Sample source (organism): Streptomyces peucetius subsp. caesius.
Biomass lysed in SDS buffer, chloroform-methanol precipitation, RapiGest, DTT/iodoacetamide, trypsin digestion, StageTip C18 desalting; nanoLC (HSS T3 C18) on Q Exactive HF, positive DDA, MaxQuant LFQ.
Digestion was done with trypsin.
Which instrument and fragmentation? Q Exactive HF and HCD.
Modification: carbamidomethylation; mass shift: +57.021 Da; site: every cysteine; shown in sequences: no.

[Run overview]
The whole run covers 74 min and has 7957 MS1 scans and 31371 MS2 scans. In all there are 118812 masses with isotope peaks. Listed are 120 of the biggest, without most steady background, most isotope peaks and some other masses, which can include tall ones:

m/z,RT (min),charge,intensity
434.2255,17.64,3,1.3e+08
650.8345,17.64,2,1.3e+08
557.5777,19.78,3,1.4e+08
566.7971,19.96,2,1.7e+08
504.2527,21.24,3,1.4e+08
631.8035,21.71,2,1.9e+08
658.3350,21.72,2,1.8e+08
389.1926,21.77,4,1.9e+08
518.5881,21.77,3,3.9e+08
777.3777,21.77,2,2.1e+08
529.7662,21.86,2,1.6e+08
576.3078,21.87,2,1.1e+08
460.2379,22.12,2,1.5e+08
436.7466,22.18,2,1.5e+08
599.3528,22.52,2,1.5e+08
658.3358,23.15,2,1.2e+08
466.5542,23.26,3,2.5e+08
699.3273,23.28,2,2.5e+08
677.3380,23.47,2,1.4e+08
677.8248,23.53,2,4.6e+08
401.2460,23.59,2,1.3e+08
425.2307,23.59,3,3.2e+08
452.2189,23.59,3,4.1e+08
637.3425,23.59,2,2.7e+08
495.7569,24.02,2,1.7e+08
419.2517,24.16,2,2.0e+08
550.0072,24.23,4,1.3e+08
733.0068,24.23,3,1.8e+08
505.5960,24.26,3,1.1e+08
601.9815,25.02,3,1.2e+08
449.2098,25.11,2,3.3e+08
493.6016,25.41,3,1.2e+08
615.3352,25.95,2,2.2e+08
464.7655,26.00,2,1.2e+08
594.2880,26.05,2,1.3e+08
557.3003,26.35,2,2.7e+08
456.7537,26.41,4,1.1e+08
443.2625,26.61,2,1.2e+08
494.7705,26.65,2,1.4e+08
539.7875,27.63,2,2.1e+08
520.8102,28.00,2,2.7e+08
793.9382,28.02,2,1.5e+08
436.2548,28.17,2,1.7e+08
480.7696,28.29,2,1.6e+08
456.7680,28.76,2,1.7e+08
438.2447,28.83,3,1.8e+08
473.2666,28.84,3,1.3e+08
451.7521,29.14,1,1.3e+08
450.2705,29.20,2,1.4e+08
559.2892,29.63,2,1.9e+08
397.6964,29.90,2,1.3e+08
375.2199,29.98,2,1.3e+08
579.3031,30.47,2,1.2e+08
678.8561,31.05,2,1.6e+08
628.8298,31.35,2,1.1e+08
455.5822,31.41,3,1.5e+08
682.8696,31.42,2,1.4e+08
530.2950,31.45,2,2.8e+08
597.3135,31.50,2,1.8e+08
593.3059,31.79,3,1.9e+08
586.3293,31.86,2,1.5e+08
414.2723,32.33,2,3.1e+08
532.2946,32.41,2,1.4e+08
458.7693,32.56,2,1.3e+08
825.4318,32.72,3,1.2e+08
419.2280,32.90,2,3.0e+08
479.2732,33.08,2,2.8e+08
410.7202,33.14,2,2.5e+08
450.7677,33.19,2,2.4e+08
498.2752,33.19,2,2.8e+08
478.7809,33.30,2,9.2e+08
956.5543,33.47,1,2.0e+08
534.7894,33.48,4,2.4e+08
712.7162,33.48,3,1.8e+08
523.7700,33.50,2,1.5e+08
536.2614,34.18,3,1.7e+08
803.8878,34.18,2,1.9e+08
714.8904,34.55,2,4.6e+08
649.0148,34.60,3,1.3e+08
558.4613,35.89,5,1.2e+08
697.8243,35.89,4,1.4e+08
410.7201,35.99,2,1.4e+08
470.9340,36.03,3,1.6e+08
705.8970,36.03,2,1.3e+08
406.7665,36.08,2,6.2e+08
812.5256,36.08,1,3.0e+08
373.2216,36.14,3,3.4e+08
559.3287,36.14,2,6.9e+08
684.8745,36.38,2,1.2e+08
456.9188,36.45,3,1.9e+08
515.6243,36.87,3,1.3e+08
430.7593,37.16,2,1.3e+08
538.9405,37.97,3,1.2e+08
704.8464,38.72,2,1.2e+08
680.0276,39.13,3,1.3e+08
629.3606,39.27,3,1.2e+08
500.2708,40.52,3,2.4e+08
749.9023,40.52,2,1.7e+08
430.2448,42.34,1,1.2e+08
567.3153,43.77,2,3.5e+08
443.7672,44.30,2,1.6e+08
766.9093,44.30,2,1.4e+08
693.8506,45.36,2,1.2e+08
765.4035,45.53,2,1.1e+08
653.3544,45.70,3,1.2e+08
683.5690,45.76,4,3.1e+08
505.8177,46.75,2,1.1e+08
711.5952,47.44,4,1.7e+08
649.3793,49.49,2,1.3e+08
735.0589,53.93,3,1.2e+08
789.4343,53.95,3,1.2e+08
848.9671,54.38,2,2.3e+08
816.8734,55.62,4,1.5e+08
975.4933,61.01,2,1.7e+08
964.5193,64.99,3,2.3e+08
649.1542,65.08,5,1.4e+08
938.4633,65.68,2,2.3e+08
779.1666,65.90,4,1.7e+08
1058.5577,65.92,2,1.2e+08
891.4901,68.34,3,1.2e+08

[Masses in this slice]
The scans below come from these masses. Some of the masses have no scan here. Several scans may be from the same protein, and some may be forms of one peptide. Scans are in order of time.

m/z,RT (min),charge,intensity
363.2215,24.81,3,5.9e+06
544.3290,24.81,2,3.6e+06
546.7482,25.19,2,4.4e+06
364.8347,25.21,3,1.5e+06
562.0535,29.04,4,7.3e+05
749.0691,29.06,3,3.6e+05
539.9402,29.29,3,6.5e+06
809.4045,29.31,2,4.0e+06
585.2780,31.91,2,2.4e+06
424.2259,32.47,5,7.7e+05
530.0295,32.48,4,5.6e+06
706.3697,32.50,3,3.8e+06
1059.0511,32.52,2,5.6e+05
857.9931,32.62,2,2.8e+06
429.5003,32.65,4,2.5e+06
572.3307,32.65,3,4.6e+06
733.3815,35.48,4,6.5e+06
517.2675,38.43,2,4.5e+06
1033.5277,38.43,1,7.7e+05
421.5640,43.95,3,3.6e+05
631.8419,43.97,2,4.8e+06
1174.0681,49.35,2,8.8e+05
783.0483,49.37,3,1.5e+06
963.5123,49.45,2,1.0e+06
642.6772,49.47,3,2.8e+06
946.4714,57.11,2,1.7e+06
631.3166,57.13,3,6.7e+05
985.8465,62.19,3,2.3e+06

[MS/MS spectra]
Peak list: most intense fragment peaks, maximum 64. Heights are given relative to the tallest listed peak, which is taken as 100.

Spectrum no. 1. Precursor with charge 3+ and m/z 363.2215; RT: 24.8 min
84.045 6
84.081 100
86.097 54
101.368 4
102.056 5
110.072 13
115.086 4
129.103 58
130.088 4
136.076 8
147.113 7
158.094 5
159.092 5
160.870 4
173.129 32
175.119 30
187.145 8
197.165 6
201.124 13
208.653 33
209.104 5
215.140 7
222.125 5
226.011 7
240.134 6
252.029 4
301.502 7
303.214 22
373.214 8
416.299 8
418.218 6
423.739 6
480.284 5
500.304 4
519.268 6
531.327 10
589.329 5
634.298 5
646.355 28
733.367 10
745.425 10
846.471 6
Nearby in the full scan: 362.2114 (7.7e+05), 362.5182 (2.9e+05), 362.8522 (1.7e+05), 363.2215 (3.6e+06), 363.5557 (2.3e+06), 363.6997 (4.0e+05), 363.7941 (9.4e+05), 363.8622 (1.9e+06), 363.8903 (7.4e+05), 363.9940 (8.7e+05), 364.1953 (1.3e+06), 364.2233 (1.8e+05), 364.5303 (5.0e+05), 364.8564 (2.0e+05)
Identified fragments: 175.119 [y1] | 303.214 [y2] | 416.299 [y3] | 208.653 [y3^2] | 531.327 [y4] | 646.355 [y5] | 745.425 [y6] | 373.214 [y6^2] | 846.471 [y7] | 423.739 [y7^2] | 480.284 [y8^2] | 158.094 [y1-NH3] | 84.081 [imm(K-NH3)] | 86.097 [imm(L/I)]
Plausible peptides:
#1 KLTVDDLKR (0.99)
Source protein: Pyruvate dehydrogenase E1 component (aceE, A0ABY6I4J5)
Probably mixed in: VEKVDTWGR/3 at m/z 363.86, with 418.218 [y3] | 519.268 [y4] | 634.298 [y5] | 733.367 [y6]

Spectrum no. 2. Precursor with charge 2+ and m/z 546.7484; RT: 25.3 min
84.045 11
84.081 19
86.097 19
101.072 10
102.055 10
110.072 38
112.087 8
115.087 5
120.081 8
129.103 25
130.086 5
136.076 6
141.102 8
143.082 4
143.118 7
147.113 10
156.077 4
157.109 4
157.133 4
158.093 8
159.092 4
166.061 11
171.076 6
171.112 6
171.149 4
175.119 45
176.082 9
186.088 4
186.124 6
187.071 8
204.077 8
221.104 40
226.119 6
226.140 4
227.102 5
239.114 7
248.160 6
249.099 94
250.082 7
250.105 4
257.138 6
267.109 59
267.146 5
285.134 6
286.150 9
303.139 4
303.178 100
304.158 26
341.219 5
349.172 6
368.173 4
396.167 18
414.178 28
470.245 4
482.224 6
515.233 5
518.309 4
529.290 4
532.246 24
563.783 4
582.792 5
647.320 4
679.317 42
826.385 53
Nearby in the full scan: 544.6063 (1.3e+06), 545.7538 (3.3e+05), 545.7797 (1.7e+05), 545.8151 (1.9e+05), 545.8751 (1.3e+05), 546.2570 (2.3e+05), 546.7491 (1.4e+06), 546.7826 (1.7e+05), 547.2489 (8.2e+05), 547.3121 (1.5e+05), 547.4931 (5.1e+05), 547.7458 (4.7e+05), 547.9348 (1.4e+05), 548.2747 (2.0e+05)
Identified fragments: 175.119 [y1] | 303.178 [y2] | 532.246 [y5] | 679.317 [y6] | 826.385 [y7] | 482.224 [y8^2] | 267.109 [b2] | 414.178 [b3] | 157.109 [y1-H2O] | 158.093 [y1-NH3] | 286.150 [y2-NH3] | 249.099 [b2-H2O] | 396.167 [b3-H2O] | 102.055 [a1] | 239.114 [a2] | 257.138 [HF-CO internal] | 285.134 [HF internal] | 84.045 [imm(E-H2O)] | 101.072 [imm(Q)] | 110.072 [imm(H)] | 112.087 [imm(R-NH3)] | 120.081 [imm(F)]
Plausible peptides:
#1 EHFFGGDQR (0.99)
Source protein: Pyruvate dehydrogenase E1 component (aceE, A0ABY6I4J5)

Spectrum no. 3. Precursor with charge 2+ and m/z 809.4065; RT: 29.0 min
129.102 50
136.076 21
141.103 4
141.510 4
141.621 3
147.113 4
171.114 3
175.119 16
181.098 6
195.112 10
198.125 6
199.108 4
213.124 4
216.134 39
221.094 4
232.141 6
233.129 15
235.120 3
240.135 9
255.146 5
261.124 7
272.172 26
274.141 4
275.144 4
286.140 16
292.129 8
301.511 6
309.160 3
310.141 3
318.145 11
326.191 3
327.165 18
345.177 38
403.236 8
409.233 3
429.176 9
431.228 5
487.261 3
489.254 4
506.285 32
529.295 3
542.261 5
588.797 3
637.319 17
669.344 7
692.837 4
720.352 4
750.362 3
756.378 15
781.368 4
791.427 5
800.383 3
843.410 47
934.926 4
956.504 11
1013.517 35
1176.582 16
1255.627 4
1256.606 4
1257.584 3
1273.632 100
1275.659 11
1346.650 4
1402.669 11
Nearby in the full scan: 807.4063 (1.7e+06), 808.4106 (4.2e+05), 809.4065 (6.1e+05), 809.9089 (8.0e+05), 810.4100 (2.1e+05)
Identified fragments: 175.119 [y1] | 272.172 [y2] | 409.233 [y3] | 506.285 [y4] | 669.344 [y5] | 756.378 [y6] | 843.410 [y7] | 956.504 [y8] | 1013.517 [y9] | 1176.582 [y10] | 588.797 [y10^2] | 1273.632 [y11] | 637.319 [y11^2] | 1402.669 [y12] | 216.134 [b2] | 345.177 [b3] | 1346.650 [b12] | 255.146 [y2-NH3] | 489.254 [y4-NH3] | 1255.627 [y11-H2O] | 1256.606 [y11-NH3] | 692.837 [y12-H2O^2] | 198.125 [b2-H2O] | 199.108 [b2-NH3] | 327.165 [b3-H2O] | 171.114 [GL internal] | 221.094 [YG internal] | 233.129 [PY-CO internal] | 235.120 [PH internal] | 261.124 [PY internal] | 318.145 [PYG internal] | 431.228 [PYGL internal] | 136.076 [imm(Y)]
Plausible peptides:
#1 SKEPYGLSSYPHPR (0.99)
Source protein: Pyruvate dehydrogenase E1 component (aceE, A0ABY6I4J5)

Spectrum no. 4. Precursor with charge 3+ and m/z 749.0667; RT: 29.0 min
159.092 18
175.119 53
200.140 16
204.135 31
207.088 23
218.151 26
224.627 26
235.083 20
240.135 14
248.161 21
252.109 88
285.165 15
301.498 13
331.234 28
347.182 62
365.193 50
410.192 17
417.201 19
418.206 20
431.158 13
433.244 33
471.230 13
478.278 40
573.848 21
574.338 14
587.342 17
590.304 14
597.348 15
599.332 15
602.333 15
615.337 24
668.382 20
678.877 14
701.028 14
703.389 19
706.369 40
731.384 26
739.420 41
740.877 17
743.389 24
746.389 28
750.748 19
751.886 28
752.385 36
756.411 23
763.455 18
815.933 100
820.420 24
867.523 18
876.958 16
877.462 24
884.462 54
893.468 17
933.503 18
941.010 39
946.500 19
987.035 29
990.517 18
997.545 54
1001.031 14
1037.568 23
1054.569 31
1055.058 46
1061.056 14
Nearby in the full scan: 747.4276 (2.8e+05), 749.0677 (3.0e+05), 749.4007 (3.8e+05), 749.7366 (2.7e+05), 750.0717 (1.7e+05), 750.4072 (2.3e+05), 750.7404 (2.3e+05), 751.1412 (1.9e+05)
Identified fragments: 763.455 [y6] | 573.848 [y9^2] | 815.933 [y13^2] | 884.462 [y14^2] | 941.010 [y15^2] | 997.545 [y16^2] | 1054.569 [y17^2] | 252.109 [b2] | 365.193 [b3] | 478.278 [b4] | 615.337 [b5] | 235.083 [b2-NH3] | 347.182 [b3-H2O] | 587.342 [a5] | 743.389 [parent-NH3^3]
Plausible peptides:
#1 HNLLHPEEEQRVPYVTRK (0.90)
Source protein: Pyruvate dehydrogenase E1 component (aceE, A0ABY6I4J5)

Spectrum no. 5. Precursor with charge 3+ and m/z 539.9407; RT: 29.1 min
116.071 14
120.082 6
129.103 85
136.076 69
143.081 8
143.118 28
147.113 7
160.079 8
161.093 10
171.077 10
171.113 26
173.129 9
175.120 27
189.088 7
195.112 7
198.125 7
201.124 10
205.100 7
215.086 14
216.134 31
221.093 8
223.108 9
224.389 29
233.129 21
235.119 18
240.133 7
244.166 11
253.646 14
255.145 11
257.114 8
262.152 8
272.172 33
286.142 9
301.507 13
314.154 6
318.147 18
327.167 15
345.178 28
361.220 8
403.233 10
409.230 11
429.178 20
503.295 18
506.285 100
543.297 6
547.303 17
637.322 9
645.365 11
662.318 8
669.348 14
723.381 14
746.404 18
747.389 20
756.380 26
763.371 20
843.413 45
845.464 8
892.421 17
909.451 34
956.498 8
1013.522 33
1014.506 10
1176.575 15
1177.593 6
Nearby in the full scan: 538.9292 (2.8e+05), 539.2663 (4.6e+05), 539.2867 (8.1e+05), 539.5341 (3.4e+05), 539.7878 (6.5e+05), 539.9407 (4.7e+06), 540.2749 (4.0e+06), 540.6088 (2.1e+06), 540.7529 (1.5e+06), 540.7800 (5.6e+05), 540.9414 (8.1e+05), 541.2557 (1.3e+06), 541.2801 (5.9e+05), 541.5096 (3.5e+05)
Same neutral mass as scan 3, in a different charge state and at about the same time. Recurring here: that scan's y4, y5, y6, y7, y8, y9, y10 and y11^2.
Identified fragments: 175.120 [y1] | 272.172 [y2] | 409.230 [y3] | 506.285 [y4] | 253.646 [y4^2] | 669.348 [y5] | 756.380 [y6] | 843.413 [y7] | 956.498 [y8] | 1013.522 [y9] | 1176.575 [y10] | 637.322 [y11^2] | 216.134 [b2] | 345.178 [b3] | 662.318 [b6] | 255.145 [y2-NH3] | 198.125 [b2-H2O] | 327.167 [b3-H2O] | 143.118 [GL-CO internal] | 171.113 [GL internal] | 173.129 [LS-CO internal] | 201.124 [LS internal] | 221.093 [YG internal] | 235.119 [PH internal] | 318.147 [PYG internal] | 136.076 [imm(Y)]
Plausible peptides:
#1 SKEPYGLSSYPHPR (0.99)
Source protein: Pyruvate dehydrogenase E1 component (aceE, A0ABY6I4J5)

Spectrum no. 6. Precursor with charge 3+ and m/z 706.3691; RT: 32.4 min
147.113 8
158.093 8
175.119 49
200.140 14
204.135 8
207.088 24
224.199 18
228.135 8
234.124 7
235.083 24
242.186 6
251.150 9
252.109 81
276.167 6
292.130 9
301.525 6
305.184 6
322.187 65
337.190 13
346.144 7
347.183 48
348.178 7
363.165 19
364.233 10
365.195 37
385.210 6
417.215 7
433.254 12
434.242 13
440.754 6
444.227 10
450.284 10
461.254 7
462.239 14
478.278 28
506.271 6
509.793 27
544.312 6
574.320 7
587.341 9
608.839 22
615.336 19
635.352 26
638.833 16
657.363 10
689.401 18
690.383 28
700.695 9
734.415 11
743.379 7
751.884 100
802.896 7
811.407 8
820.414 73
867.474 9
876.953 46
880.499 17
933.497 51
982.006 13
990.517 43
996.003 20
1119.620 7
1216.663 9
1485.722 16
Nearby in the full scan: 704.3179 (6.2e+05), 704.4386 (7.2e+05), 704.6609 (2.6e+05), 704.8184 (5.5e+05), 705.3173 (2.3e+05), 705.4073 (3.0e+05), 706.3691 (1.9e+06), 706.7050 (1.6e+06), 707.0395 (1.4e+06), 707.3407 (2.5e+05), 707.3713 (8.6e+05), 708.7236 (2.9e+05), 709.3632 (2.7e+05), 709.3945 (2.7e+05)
Relative to scan 4, this peptide measures about 128.09 Da lighter. Shared peaks include that scan's b2, b3, b4 and b5. Shifted by that mass, divided by the ion's charge: scan 4's y6 to 635.352 (y5 here), y9^2 to 509.793 (y8^2 here), y13^2 to 751.884 (y12^2 here), y14^2 to 820.414 (y13^2 here), y15^2 to 876.953 (y14^2 here).
Identified fragments: 175.119 [y1] | 276.167 [y2] | 635.352 [y5] | 734.415 [y6] | 509.793 [y8^2] | 574.320 [y9^2] | 638.833 [y10^2] | 751.884 [y12^2] | 820.414 [y13^2] | 876.953 [y14^2] | 933.497 [y15^2] | 990.517 [y16^2] | 252.109 [b2] | 365.195 [b3] | 478.278 [b4] | 615.336 [b5] | 158.093 [y1-NH3] | 1485.722 [y12-NH3] | 811.407 [y13-H2O^2] | 982.006 [y16-NH3^2] | 235.083 [b2-NH3] | 347.183 [b3-H2O] | 461.254 [b4-NH3] | 450.284 [a4] | 587.341 [a5] | 700.695 [parent-NH3^3] | 200.140 [NL-CO internal] | 228.135 [NL internal] | 251.150 [LH internal] | 364.233 [LLH internal]
Plausible peptides:
#1 HNLLHPEEEQRVPYVTR (0.99)
Source protein: Pyruvate dehydrogenase E1 component (aceE, A0ABY6I4J5)

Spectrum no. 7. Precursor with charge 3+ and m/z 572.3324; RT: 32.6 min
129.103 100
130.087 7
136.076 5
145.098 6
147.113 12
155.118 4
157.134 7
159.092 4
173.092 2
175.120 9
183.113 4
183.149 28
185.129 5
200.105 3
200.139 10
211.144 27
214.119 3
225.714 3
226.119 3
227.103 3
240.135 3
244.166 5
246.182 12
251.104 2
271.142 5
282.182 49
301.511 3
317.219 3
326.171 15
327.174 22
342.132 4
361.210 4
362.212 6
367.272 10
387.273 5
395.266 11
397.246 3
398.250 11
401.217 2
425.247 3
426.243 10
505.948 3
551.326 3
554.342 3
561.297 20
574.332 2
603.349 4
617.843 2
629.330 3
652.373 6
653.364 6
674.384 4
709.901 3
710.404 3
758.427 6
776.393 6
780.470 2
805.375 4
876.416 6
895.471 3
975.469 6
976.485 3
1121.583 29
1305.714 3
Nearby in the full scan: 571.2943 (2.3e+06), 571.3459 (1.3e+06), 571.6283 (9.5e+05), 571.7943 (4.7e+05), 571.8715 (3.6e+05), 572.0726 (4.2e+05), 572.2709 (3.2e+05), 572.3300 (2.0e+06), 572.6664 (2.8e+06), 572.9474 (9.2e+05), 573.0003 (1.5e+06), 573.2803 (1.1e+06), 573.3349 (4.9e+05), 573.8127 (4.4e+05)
Identified fragments: 147.113 [y1] | 246.182 [y2] | 317.219 [y3] | 551.326 [y5] | 652.373 [y6] | 780.470 [y7] | 895.471 [y8] | 1121.583 [y10] | 561.297 [y10^2] | 617.843 [y11^2] | 1305.714 [y12] | 653.364 [y12^2] | 709.901 [y13^2] | 758.427 [y14^2] | 200.139 [b2] | 129.103 [y1-H2O] | 130.087 [y1-NH3] | 183.113 [b2-NH3] | 574.332 [b11-NH3^2] | 282.182 [PLA internal] | 342.132 [PED internal] | 395.266 [PLAL internal] | 136.076 [imm(Y)] | 710.404 [y13^2 13C]
Plausible peptides:
#1 AKPLALPEDKTYAAVK (0.99)
Source protein: Pyruvate dehydrogenase E1 component (aceE, A0ABY6I4J5)

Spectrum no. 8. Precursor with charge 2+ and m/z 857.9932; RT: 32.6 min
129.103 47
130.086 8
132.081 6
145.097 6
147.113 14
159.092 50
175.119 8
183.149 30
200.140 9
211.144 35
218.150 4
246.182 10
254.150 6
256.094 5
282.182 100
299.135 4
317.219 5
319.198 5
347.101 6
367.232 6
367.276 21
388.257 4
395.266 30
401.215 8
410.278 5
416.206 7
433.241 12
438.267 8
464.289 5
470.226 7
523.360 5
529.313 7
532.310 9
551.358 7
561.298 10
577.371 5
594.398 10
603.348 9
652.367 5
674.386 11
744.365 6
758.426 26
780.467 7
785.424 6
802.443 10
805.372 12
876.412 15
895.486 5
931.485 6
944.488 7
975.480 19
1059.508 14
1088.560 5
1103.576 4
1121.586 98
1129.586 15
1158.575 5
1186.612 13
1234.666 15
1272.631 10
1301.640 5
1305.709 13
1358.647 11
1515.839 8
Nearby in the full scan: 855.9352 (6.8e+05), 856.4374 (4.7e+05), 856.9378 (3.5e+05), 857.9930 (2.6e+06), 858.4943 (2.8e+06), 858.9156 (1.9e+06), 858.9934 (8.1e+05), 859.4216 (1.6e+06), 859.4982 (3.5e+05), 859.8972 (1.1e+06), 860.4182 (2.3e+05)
Same neutral mass as scan 7, in a different charge state and at about the same time. Recurring here: scan 7's y3, y6, y7, y8, y10, y10^2, y12 and y14^2.
Identified fragments: 147.113 [y1] | 246.182 [y2] | 317.219 [y3] | 388.257 [y4] | 652.367 [y6] | 780.467 [y7] | 895.486 [y8] | 1121.586 [y10] | 561.298 [y10^2] | 1234.666 [y11] | 1305.709 [y12] | 1515.839 [y14] | 758.426 [y14^2] | 200.140 [b2] | 410.278 [b4] | 594.398 [b6] | 532.310 [b10^2] | 129.103 [y1-H2O] | 130.086 [y1-NH3] | 1103.576 [y10-H2O] | 464.289 [b5-NH3] | 577.371 [b6-NH3] | 282.182 [PLA internal] | 395.266 [PLAL internal] | 470.226 [PEDK internal]
Plausible peptides:
#1 AKPLALPEDKTYAAVK (0.99)
Source protein: Pyruvate dehydrogenase E1 component (aceE, A0ABY6I4J5)

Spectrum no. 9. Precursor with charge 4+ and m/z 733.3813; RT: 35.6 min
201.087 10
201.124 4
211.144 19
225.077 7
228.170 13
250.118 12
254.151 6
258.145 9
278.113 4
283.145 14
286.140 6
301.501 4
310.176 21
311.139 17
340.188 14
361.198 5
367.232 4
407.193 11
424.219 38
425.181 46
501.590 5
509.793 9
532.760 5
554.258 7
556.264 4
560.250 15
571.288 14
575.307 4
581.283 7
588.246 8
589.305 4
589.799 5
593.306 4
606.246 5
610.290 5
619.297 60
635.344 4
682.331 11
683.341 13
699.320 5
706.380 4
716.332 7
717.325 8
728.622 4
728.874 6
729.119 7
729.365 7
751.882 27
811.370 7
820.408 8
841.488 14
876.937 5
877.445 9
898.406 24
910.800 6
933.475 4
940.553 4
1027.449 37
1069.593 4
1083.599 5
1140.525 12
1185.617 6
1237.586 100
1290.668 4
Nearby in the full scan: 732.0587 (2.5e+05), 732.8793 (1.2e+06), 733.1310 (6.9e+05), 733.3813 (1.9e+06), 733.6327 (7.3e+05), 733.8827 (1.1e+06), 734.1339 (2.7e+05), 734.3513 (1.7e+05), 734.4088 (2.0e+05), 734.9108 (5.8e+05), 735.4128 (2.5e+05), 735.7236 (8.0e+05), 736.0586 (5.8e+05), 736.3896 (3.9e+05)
Identified fragments: 635.344 [y5] | 509.793 [y8^2] | 751.882 [y12^2] | 501.590 [y12^3] | 820.408 [y13^2] | 706.380 [y17^3] | 877.445 [y21^3] | 201.087 [b2] | 532.760 [b9^2] | 589.305 [b10^2] | 1290.668 [b11] | 728.622 [parent-H2O^4] | 728.874 [parent-NH3^4] | 729.119 [parent-NH3^4 13C] | 729.365 [parent-NH3^4 13C2]
Plausible peptides:
#1 EAVEVERHNLLHPEEEQRVPYVTR isolated at M+1 (0.80)
Source protein: Pyruvate dehydrogenase E1 component (aceE, A0ABY6I4J5), if the peptide is right

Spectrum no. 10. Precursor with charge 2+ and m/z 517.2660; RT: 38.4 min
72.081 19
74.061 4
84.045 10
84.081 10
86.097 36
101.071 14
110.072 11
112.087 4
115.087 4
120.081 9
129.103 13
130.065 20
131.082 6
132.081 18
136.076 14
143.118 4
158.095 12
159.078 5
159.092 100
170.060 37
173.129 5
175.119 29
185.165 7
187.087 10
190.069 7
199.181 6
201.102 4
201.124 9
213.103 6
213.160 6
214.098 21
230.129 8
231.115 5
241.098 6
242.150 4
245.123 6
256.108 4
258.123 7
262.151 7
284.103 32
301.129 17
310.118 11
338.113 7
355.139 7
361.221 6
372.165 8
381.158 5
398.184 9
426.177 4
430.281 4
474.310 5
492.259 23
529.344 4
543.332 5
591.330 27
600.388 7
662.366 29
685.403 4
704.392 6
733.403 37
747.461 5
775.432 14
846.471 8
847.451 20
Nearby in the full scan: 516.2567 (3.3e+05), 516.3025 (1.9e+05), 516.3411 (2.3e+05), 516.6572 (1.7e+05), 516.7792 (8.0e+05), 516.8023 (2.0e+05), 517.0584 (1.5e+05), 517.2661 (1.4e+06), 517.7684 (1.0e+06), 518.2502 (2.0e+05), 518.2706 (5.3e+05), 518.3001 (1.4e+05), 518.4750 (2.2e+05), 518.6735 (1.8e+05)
Identified fragments: 175.119 [y1] | 262.151 [y2] | 361.221 [y3] | 492.259 [y4] | 591.330 [y5] | 662.366 [y6] | 733.403 [y7] | 847.451 [y8] | 301.129 [b2] | 372.165 [b3] | 158.095 [y1-NH3] | 245.123 [y2-NH3] | 284.103 [b2-NH3] | 355.139 [b3-NH3] | 426.177 [b4-NH3] | 231.115 [VM internal] | 242.150 [AAV internal] | 72.081 [imm(V)] | 112.087 [imm(R-NH3)] | 159.092 [imm(W)]
Plausible peptides:
#1 WNAAVMVSR (0.99)
Source protein: Pyruvate dehydrogenase E1 component (aceE, A0ABY6I4J5)

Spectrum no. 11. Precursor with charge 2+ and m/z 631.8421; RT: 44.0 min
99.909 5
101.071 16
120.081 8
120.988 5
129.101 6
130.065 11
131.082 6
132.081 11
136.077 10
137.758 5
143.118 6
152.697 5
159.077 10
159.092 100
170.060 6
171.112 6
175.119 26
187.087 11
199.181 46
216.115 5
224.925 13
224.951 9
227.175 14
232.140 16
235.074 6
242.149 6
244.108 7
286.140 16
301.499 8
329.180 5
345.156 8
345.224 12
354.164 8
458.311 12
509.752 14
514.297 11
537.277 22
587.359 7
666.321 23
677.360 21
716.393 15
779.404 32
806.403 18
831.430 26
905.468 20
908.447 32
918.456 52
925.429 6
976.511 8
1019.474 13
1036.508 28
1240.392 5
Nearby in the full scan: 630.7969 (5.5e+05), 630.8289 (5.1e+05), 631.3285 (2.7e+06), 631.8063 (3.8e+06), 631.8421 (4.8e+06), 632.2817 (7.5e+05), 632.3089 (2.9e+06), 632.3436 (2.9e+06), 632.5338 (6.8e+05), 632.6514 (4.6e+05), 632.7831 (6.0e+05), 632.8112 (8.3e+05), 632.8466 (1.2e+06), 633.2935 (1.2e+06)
Identified fragments: 175.119 [y1] | 537.277 [y4] | 666.321 [y5] | 779.404 [y6] | 908.447 [y7] | 1036.508 [y8] | 227.175 [b2] | 1019.474 [y8-NH3] | 509.752 [y8-H2O^2] | 199.181 [a2] | 101.071 [imm(Q)] | 120.081 [imm(F)]
Plausible peptides:
#1 IIQELESQFR (0.99)
Source protein: Pyruvate dehydrogenase E1 component (aceE, A0ABY6I4J5)
Probably mixed in: TGWSDEEILGR/2 at m/z 631.81, with 159.077 [b2] | 232.140 [y2] | 345.156 [b3] | 345.224 [y3] | 458.311 [y4] | 716.393 [y6] | 918.456 [y8]

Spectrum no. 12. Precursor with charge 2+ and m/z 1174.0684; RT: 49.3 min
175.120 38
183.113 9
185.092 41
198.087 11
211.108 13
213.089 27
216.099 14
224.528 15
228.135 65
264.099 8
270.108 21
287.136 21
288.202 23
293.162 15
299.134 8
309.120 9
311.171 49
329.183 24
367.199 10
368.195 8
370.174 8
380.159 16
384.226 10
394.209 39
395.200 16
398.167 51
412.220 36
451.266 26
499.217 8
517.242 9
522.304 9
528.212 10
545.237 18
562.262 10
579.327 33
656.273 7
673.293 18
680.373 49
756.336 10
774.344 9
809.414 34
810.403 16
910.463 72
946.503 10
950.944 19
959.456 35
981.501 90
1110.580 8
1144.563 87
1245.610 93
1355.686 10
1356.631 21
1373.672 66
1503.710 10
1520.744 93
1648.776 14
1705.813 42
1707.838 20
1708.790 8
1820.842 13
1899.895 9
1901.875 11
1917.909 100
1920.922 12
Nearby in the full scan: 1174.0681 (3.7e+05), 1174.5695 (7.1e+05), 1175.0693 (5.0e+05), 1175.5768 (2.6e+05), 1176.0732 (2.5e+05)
Identified fragments: 175.120 [y1] | 288.202 [y2] | 451.266 [y3] | 522.304 [y4] | 579.327 [y5] | 680.373 [y6] | 809.414 [y7] | 910.463 [y8] | 981.501 [y9] | 1144.563 [y10] | 1245.610 [y11] | 1373.672 [y12] | 1520.744 [y13] | 1648.776 [y14] | 1705.813 [y15] | 1820.842 [y16] | 1917.909 [y17] | 959.456 [y17^2] | 228.135 [b2] | 329.183 [b3] | 1356.631 [y12-NH3] | 1503.710 [y13-NH3] | 1899.895 [y17-H2O] | 950.944 [y17-NH3^2] | 211.108 [b2-NH3] | 311.171 [b3-H2O] | 412.220 [b4-H2O] | 185.092 [PD-CO internal] | 198.087 [NT-H2O internal] | 213.089 [PD internal] | 216.099 [NT internal] | 270.108 [PDG internal] | 398.167 [PDGQ internal] | 545.237 [PDGQF internal] | 673.293 [PDGQFQ internal]
Plausible peptides:
#1 LNTTPDGQFQTYATETGAYIR (0.99)
Source protein: Pyruvate dehydrogenase E1 component (aceE, A0ABY6I4J5)

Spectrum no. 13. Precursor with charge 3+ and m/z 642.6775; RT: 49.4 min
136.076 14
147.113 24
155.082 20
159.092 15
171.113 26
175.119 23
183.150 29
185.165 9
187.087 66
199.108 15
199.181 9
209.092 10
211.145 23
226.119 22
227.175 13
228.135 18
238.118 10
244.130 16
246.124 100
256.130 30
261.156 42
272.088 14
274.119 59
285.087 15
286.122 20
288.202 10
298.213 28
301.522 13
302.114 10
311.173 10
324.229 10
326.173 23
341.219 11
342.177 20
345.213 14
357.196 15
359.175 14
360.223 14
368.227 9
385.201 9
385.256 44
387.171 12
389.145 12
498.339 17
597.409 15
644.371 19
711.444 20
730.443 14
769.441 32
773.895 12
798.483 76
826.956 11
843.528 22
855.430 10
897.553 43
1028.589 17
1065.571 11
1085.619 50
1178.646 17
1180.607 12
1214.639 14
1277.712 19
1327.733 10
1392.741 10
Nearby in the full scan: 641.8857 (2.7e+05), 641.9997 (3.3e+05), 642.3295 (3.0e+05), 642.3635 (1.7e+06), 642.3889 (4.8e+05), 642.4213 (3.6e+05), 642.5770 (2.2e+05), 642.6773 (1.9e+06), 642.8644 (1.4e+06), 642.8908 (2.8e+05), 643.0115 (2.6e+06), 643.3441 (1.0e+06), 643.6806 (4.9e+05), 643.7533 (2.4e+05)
Identified fragments: 147.113 [y1] | 261.156 [y2] | 360.223 [y3] | 1214.639 [y11] | 1327.733 [y12] | 769.441 [y14^2] | 826.956 [y15^2] | 274.119 [b2] | 389.145 [b3] | 244.130 [y2-NH3] | 246.124 [a2] | 298.213 [LLA internal] | 324.229 [PLL internal] | 326.173 [DPL internal] | 159.092 [imm(W)]
Plausible peptides:
#1 SWDPLLAQDRDGVLVNK (0.90)
Source protein: Pyruvate dehydrogenase E1 component (aceE, A0ABY6I4J5)
Probably mixed in: TPGMVSNVLPLR/2 at m/z 642.36, with 175.119 [y1] | 199.108 [b2] | 256.130 [b3] | 288.202 [y2] | 385.256 [y3] | 387.171 [b4] | 498.339 [y4] | 597.409 [y5] | 798.483 [y7] | 897.553 [y8] | 1028.589 [y9] | 1085.619 [y10]

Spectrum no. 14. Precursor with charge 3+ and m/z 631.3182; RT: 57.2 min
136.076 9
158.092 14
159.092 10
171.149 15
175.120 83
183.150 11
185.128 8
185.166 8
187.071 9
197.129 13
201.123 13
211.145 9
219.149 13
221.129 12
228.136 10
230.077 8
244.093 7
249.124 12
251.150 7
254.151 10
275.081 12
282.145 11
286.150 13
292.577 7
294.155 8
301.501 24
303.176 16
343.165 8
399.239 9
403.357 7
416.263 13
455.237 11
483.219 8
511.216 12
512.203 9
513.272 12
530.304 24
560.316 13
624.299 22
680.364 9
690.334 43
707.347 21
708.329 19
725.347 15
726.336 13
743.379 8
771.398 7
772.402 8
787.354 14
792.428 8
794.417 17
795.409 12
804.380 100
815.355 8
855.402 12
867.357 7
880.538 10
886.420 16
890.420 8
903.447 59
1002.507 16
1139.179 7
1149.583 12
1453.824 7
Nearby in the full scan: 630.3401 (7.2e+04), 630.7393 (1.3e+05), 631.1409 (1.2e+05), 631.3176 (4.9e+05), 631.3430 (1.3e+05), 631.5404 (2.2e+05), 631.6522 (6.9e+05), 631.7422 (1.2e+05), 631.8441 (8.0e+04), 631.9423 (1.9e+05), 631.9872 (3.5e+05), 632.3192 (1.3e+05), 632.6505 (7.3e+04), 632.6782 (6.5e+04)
Identified fragments: 175.120 [y1] | 303.176 [y2] | 416.263 [y3] | 530.304 [y4] | 690.334 [y5] | 804.380 [y6] | 903.447 [y7] | 1002.507 [y8] | 1149.583 [y9] | 187.071 [b2] | 890.420 [b8] | 158.092 [y1-NH3] | 286.150 [y2-NH3] | 399.239 [y3-NH3] | 513.272 [y4-NH3] | 787.354 [y6-NH3] | 886.420 [y7-NH3] | 282.145 [b3-H2O] | 511.216 [b5-H2O] | 512.203 [b5-NH3] | 624.299 [b6-H2O] | 725.347 [b7-H2O] | 726.336 [b7-NH3] | 221.129 [TF-CO internal] | 228.136 [NL internal] | 230.077 [DN internal] | 249.124 [TF internal] | 275.081 [NC internal]
Plausible peptides:
#1 EGLDNLTFVVNCNLQR (0.99)
Source protein: Pyruvate dehydrogenase E1 component (aceE, A0ABY6I4J5)

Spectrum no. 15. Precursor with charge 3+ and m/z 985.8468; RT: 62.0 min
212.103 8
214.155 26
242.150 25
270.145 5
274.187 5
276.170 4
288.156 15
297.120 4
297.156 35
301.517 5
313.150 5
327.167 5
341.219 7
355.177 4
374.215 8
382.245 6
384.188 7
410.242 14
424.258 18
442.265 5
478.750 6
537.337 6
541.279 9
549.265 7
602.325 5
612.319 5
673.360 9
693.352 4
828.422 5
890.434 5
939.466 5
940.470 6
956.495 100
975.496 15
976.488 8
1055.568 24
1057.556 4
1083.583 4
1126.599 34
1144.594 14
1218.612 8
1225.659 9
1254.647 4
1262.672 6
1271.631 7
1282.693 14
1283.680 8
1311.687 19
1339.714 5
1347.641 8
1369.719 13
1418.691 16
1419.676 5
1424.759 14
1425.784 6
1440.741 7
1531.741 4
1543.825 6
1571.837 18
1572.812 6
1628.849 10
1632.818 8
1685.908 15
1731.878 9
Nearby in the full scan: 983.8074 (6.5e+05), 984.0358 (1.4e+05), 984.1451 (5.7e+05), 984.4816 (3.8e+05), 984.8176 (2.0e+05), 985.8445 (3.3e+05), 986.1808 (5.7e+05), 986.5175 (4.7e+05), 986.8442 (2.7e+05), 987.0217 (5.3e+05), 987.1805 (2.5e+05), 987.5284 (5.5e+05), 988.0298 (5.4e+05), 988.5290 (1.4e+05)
Identified fragments: 374.215 [y3] | 602.325 [y5] | 673.360 [y6] | 956.495 [y8] | 478.750 [y8^2] | 1055.568 [y9] | 1126.599 [y10] | 1225.659 [y11] | 1282.693 [y12] | 1369.719 [y13] | 1440.741 [y14] | 276.170 [b2] | 975.496 [b9] | 1271.631 [b12] | 939.466 [y8-NH3] | 828.422 [b16-H2O^2] | 1218.612 [b24-NH3^2] | 297.156 [PAQ internal] | 355.177 [PWA internal] | 410.242 [IPAQ internal] | 541.279 [PAQIM internal] | 612.319 [PAQIMA internal] | 940.470 [y8-NH3 13C]
Plausible peptides:
#1 FKQGEQGSIPAQIMASGVAVPWAVEAQR (0.90)
Source protein: Pyruvate dehydrogenase E1 component (aceE, A0ABY6I4J5)

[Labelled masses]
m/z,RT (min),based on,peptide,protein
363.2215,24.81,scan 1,KLTVDDLKR,aceE
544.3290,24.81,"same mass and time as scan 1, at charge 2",KLTVDDLKR,aceE
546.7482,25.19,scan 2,EHFFGGDQR,aceE
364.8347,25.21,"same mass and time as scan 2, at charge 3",EHFFGGDQR,aceE
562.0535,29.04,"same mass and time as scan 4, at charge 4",HNLLHPEEEQRVPYVTRK,aceE
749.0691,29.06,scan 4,HNLLHPEEEQRVPYVTRK,aceE
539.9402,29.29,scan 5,SKEPYGLSSYPHPR,aceE
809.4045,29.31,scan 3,SKEPYGLSSYPHPR,aceE
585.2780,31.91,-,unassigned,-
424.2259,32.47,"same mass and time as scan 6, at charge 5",HNLLHPEEEQRVPYVTR,aceE
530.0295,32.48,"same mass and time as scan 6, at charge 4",HNLLHPEEEQRVPYVTR,aceE
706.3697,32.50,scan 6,HNLLHPEEEQRVPYVTR,aceE
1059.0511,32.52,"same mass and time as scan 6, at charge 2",HNLLHPEEEQRVPYVTR,aceE
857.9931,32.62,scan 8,AKPLALPEDKTYAAVK,aceE
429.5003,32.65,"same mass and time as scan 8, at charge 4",AKPLALPEDKTYAAVK,aceE
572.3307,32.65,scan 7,AKPLALPEDKTYAAVK,aceE
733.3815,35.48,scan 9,EAVEVERHNLLHPEEEQRVPYVTR isolated at M+1 (uncertain),"aceE, if the peptide is right"
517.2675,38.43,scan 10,WNAAVMVSR,aceE
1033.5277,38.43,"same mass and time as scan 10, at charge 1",WNAAVMVSR,aceE
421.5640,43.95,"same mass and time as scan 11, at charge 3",IIQELESQFR,aceE
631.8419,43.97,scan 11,IIQELESQFR,aceE
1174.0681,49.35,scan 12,LNTTPDGQFQTYATETGAYIR,aceE
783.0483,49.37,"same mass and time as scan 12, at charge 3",LNTTPDGQFQTYATETGAYIR,aceE
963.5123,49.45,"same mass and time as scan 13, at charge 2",SWDPLLAQDRDGVLVNK,aceE
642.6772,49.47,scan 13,SWDPLLAQDRDGVLVNK,aceE
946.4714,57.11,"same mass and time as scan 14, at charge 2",EGLDNLTFVVNCNLQR,aceE
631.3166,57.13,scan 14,EGLDNLTFVVNCNLQR,aceE
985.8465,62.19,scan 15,FKQGEQGSIPAQIMASGVAVPWAVEAQR,aceE

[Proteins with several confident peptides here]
- Scans 1, 2, 3, 4, 5, 6, 7, 8, 10, 11, 12, 13, 14 and 15: 12 peptides of Pyruvate dehydrogenase E1 component (aceE, A0ABY6I4J5). These scans cover residues 100-108, 183-196, 263-278, 289-298, 312-358, 426-434, 486-501, 734-761 and 792-809 of its 910 residues. Scan 9 may belong here too.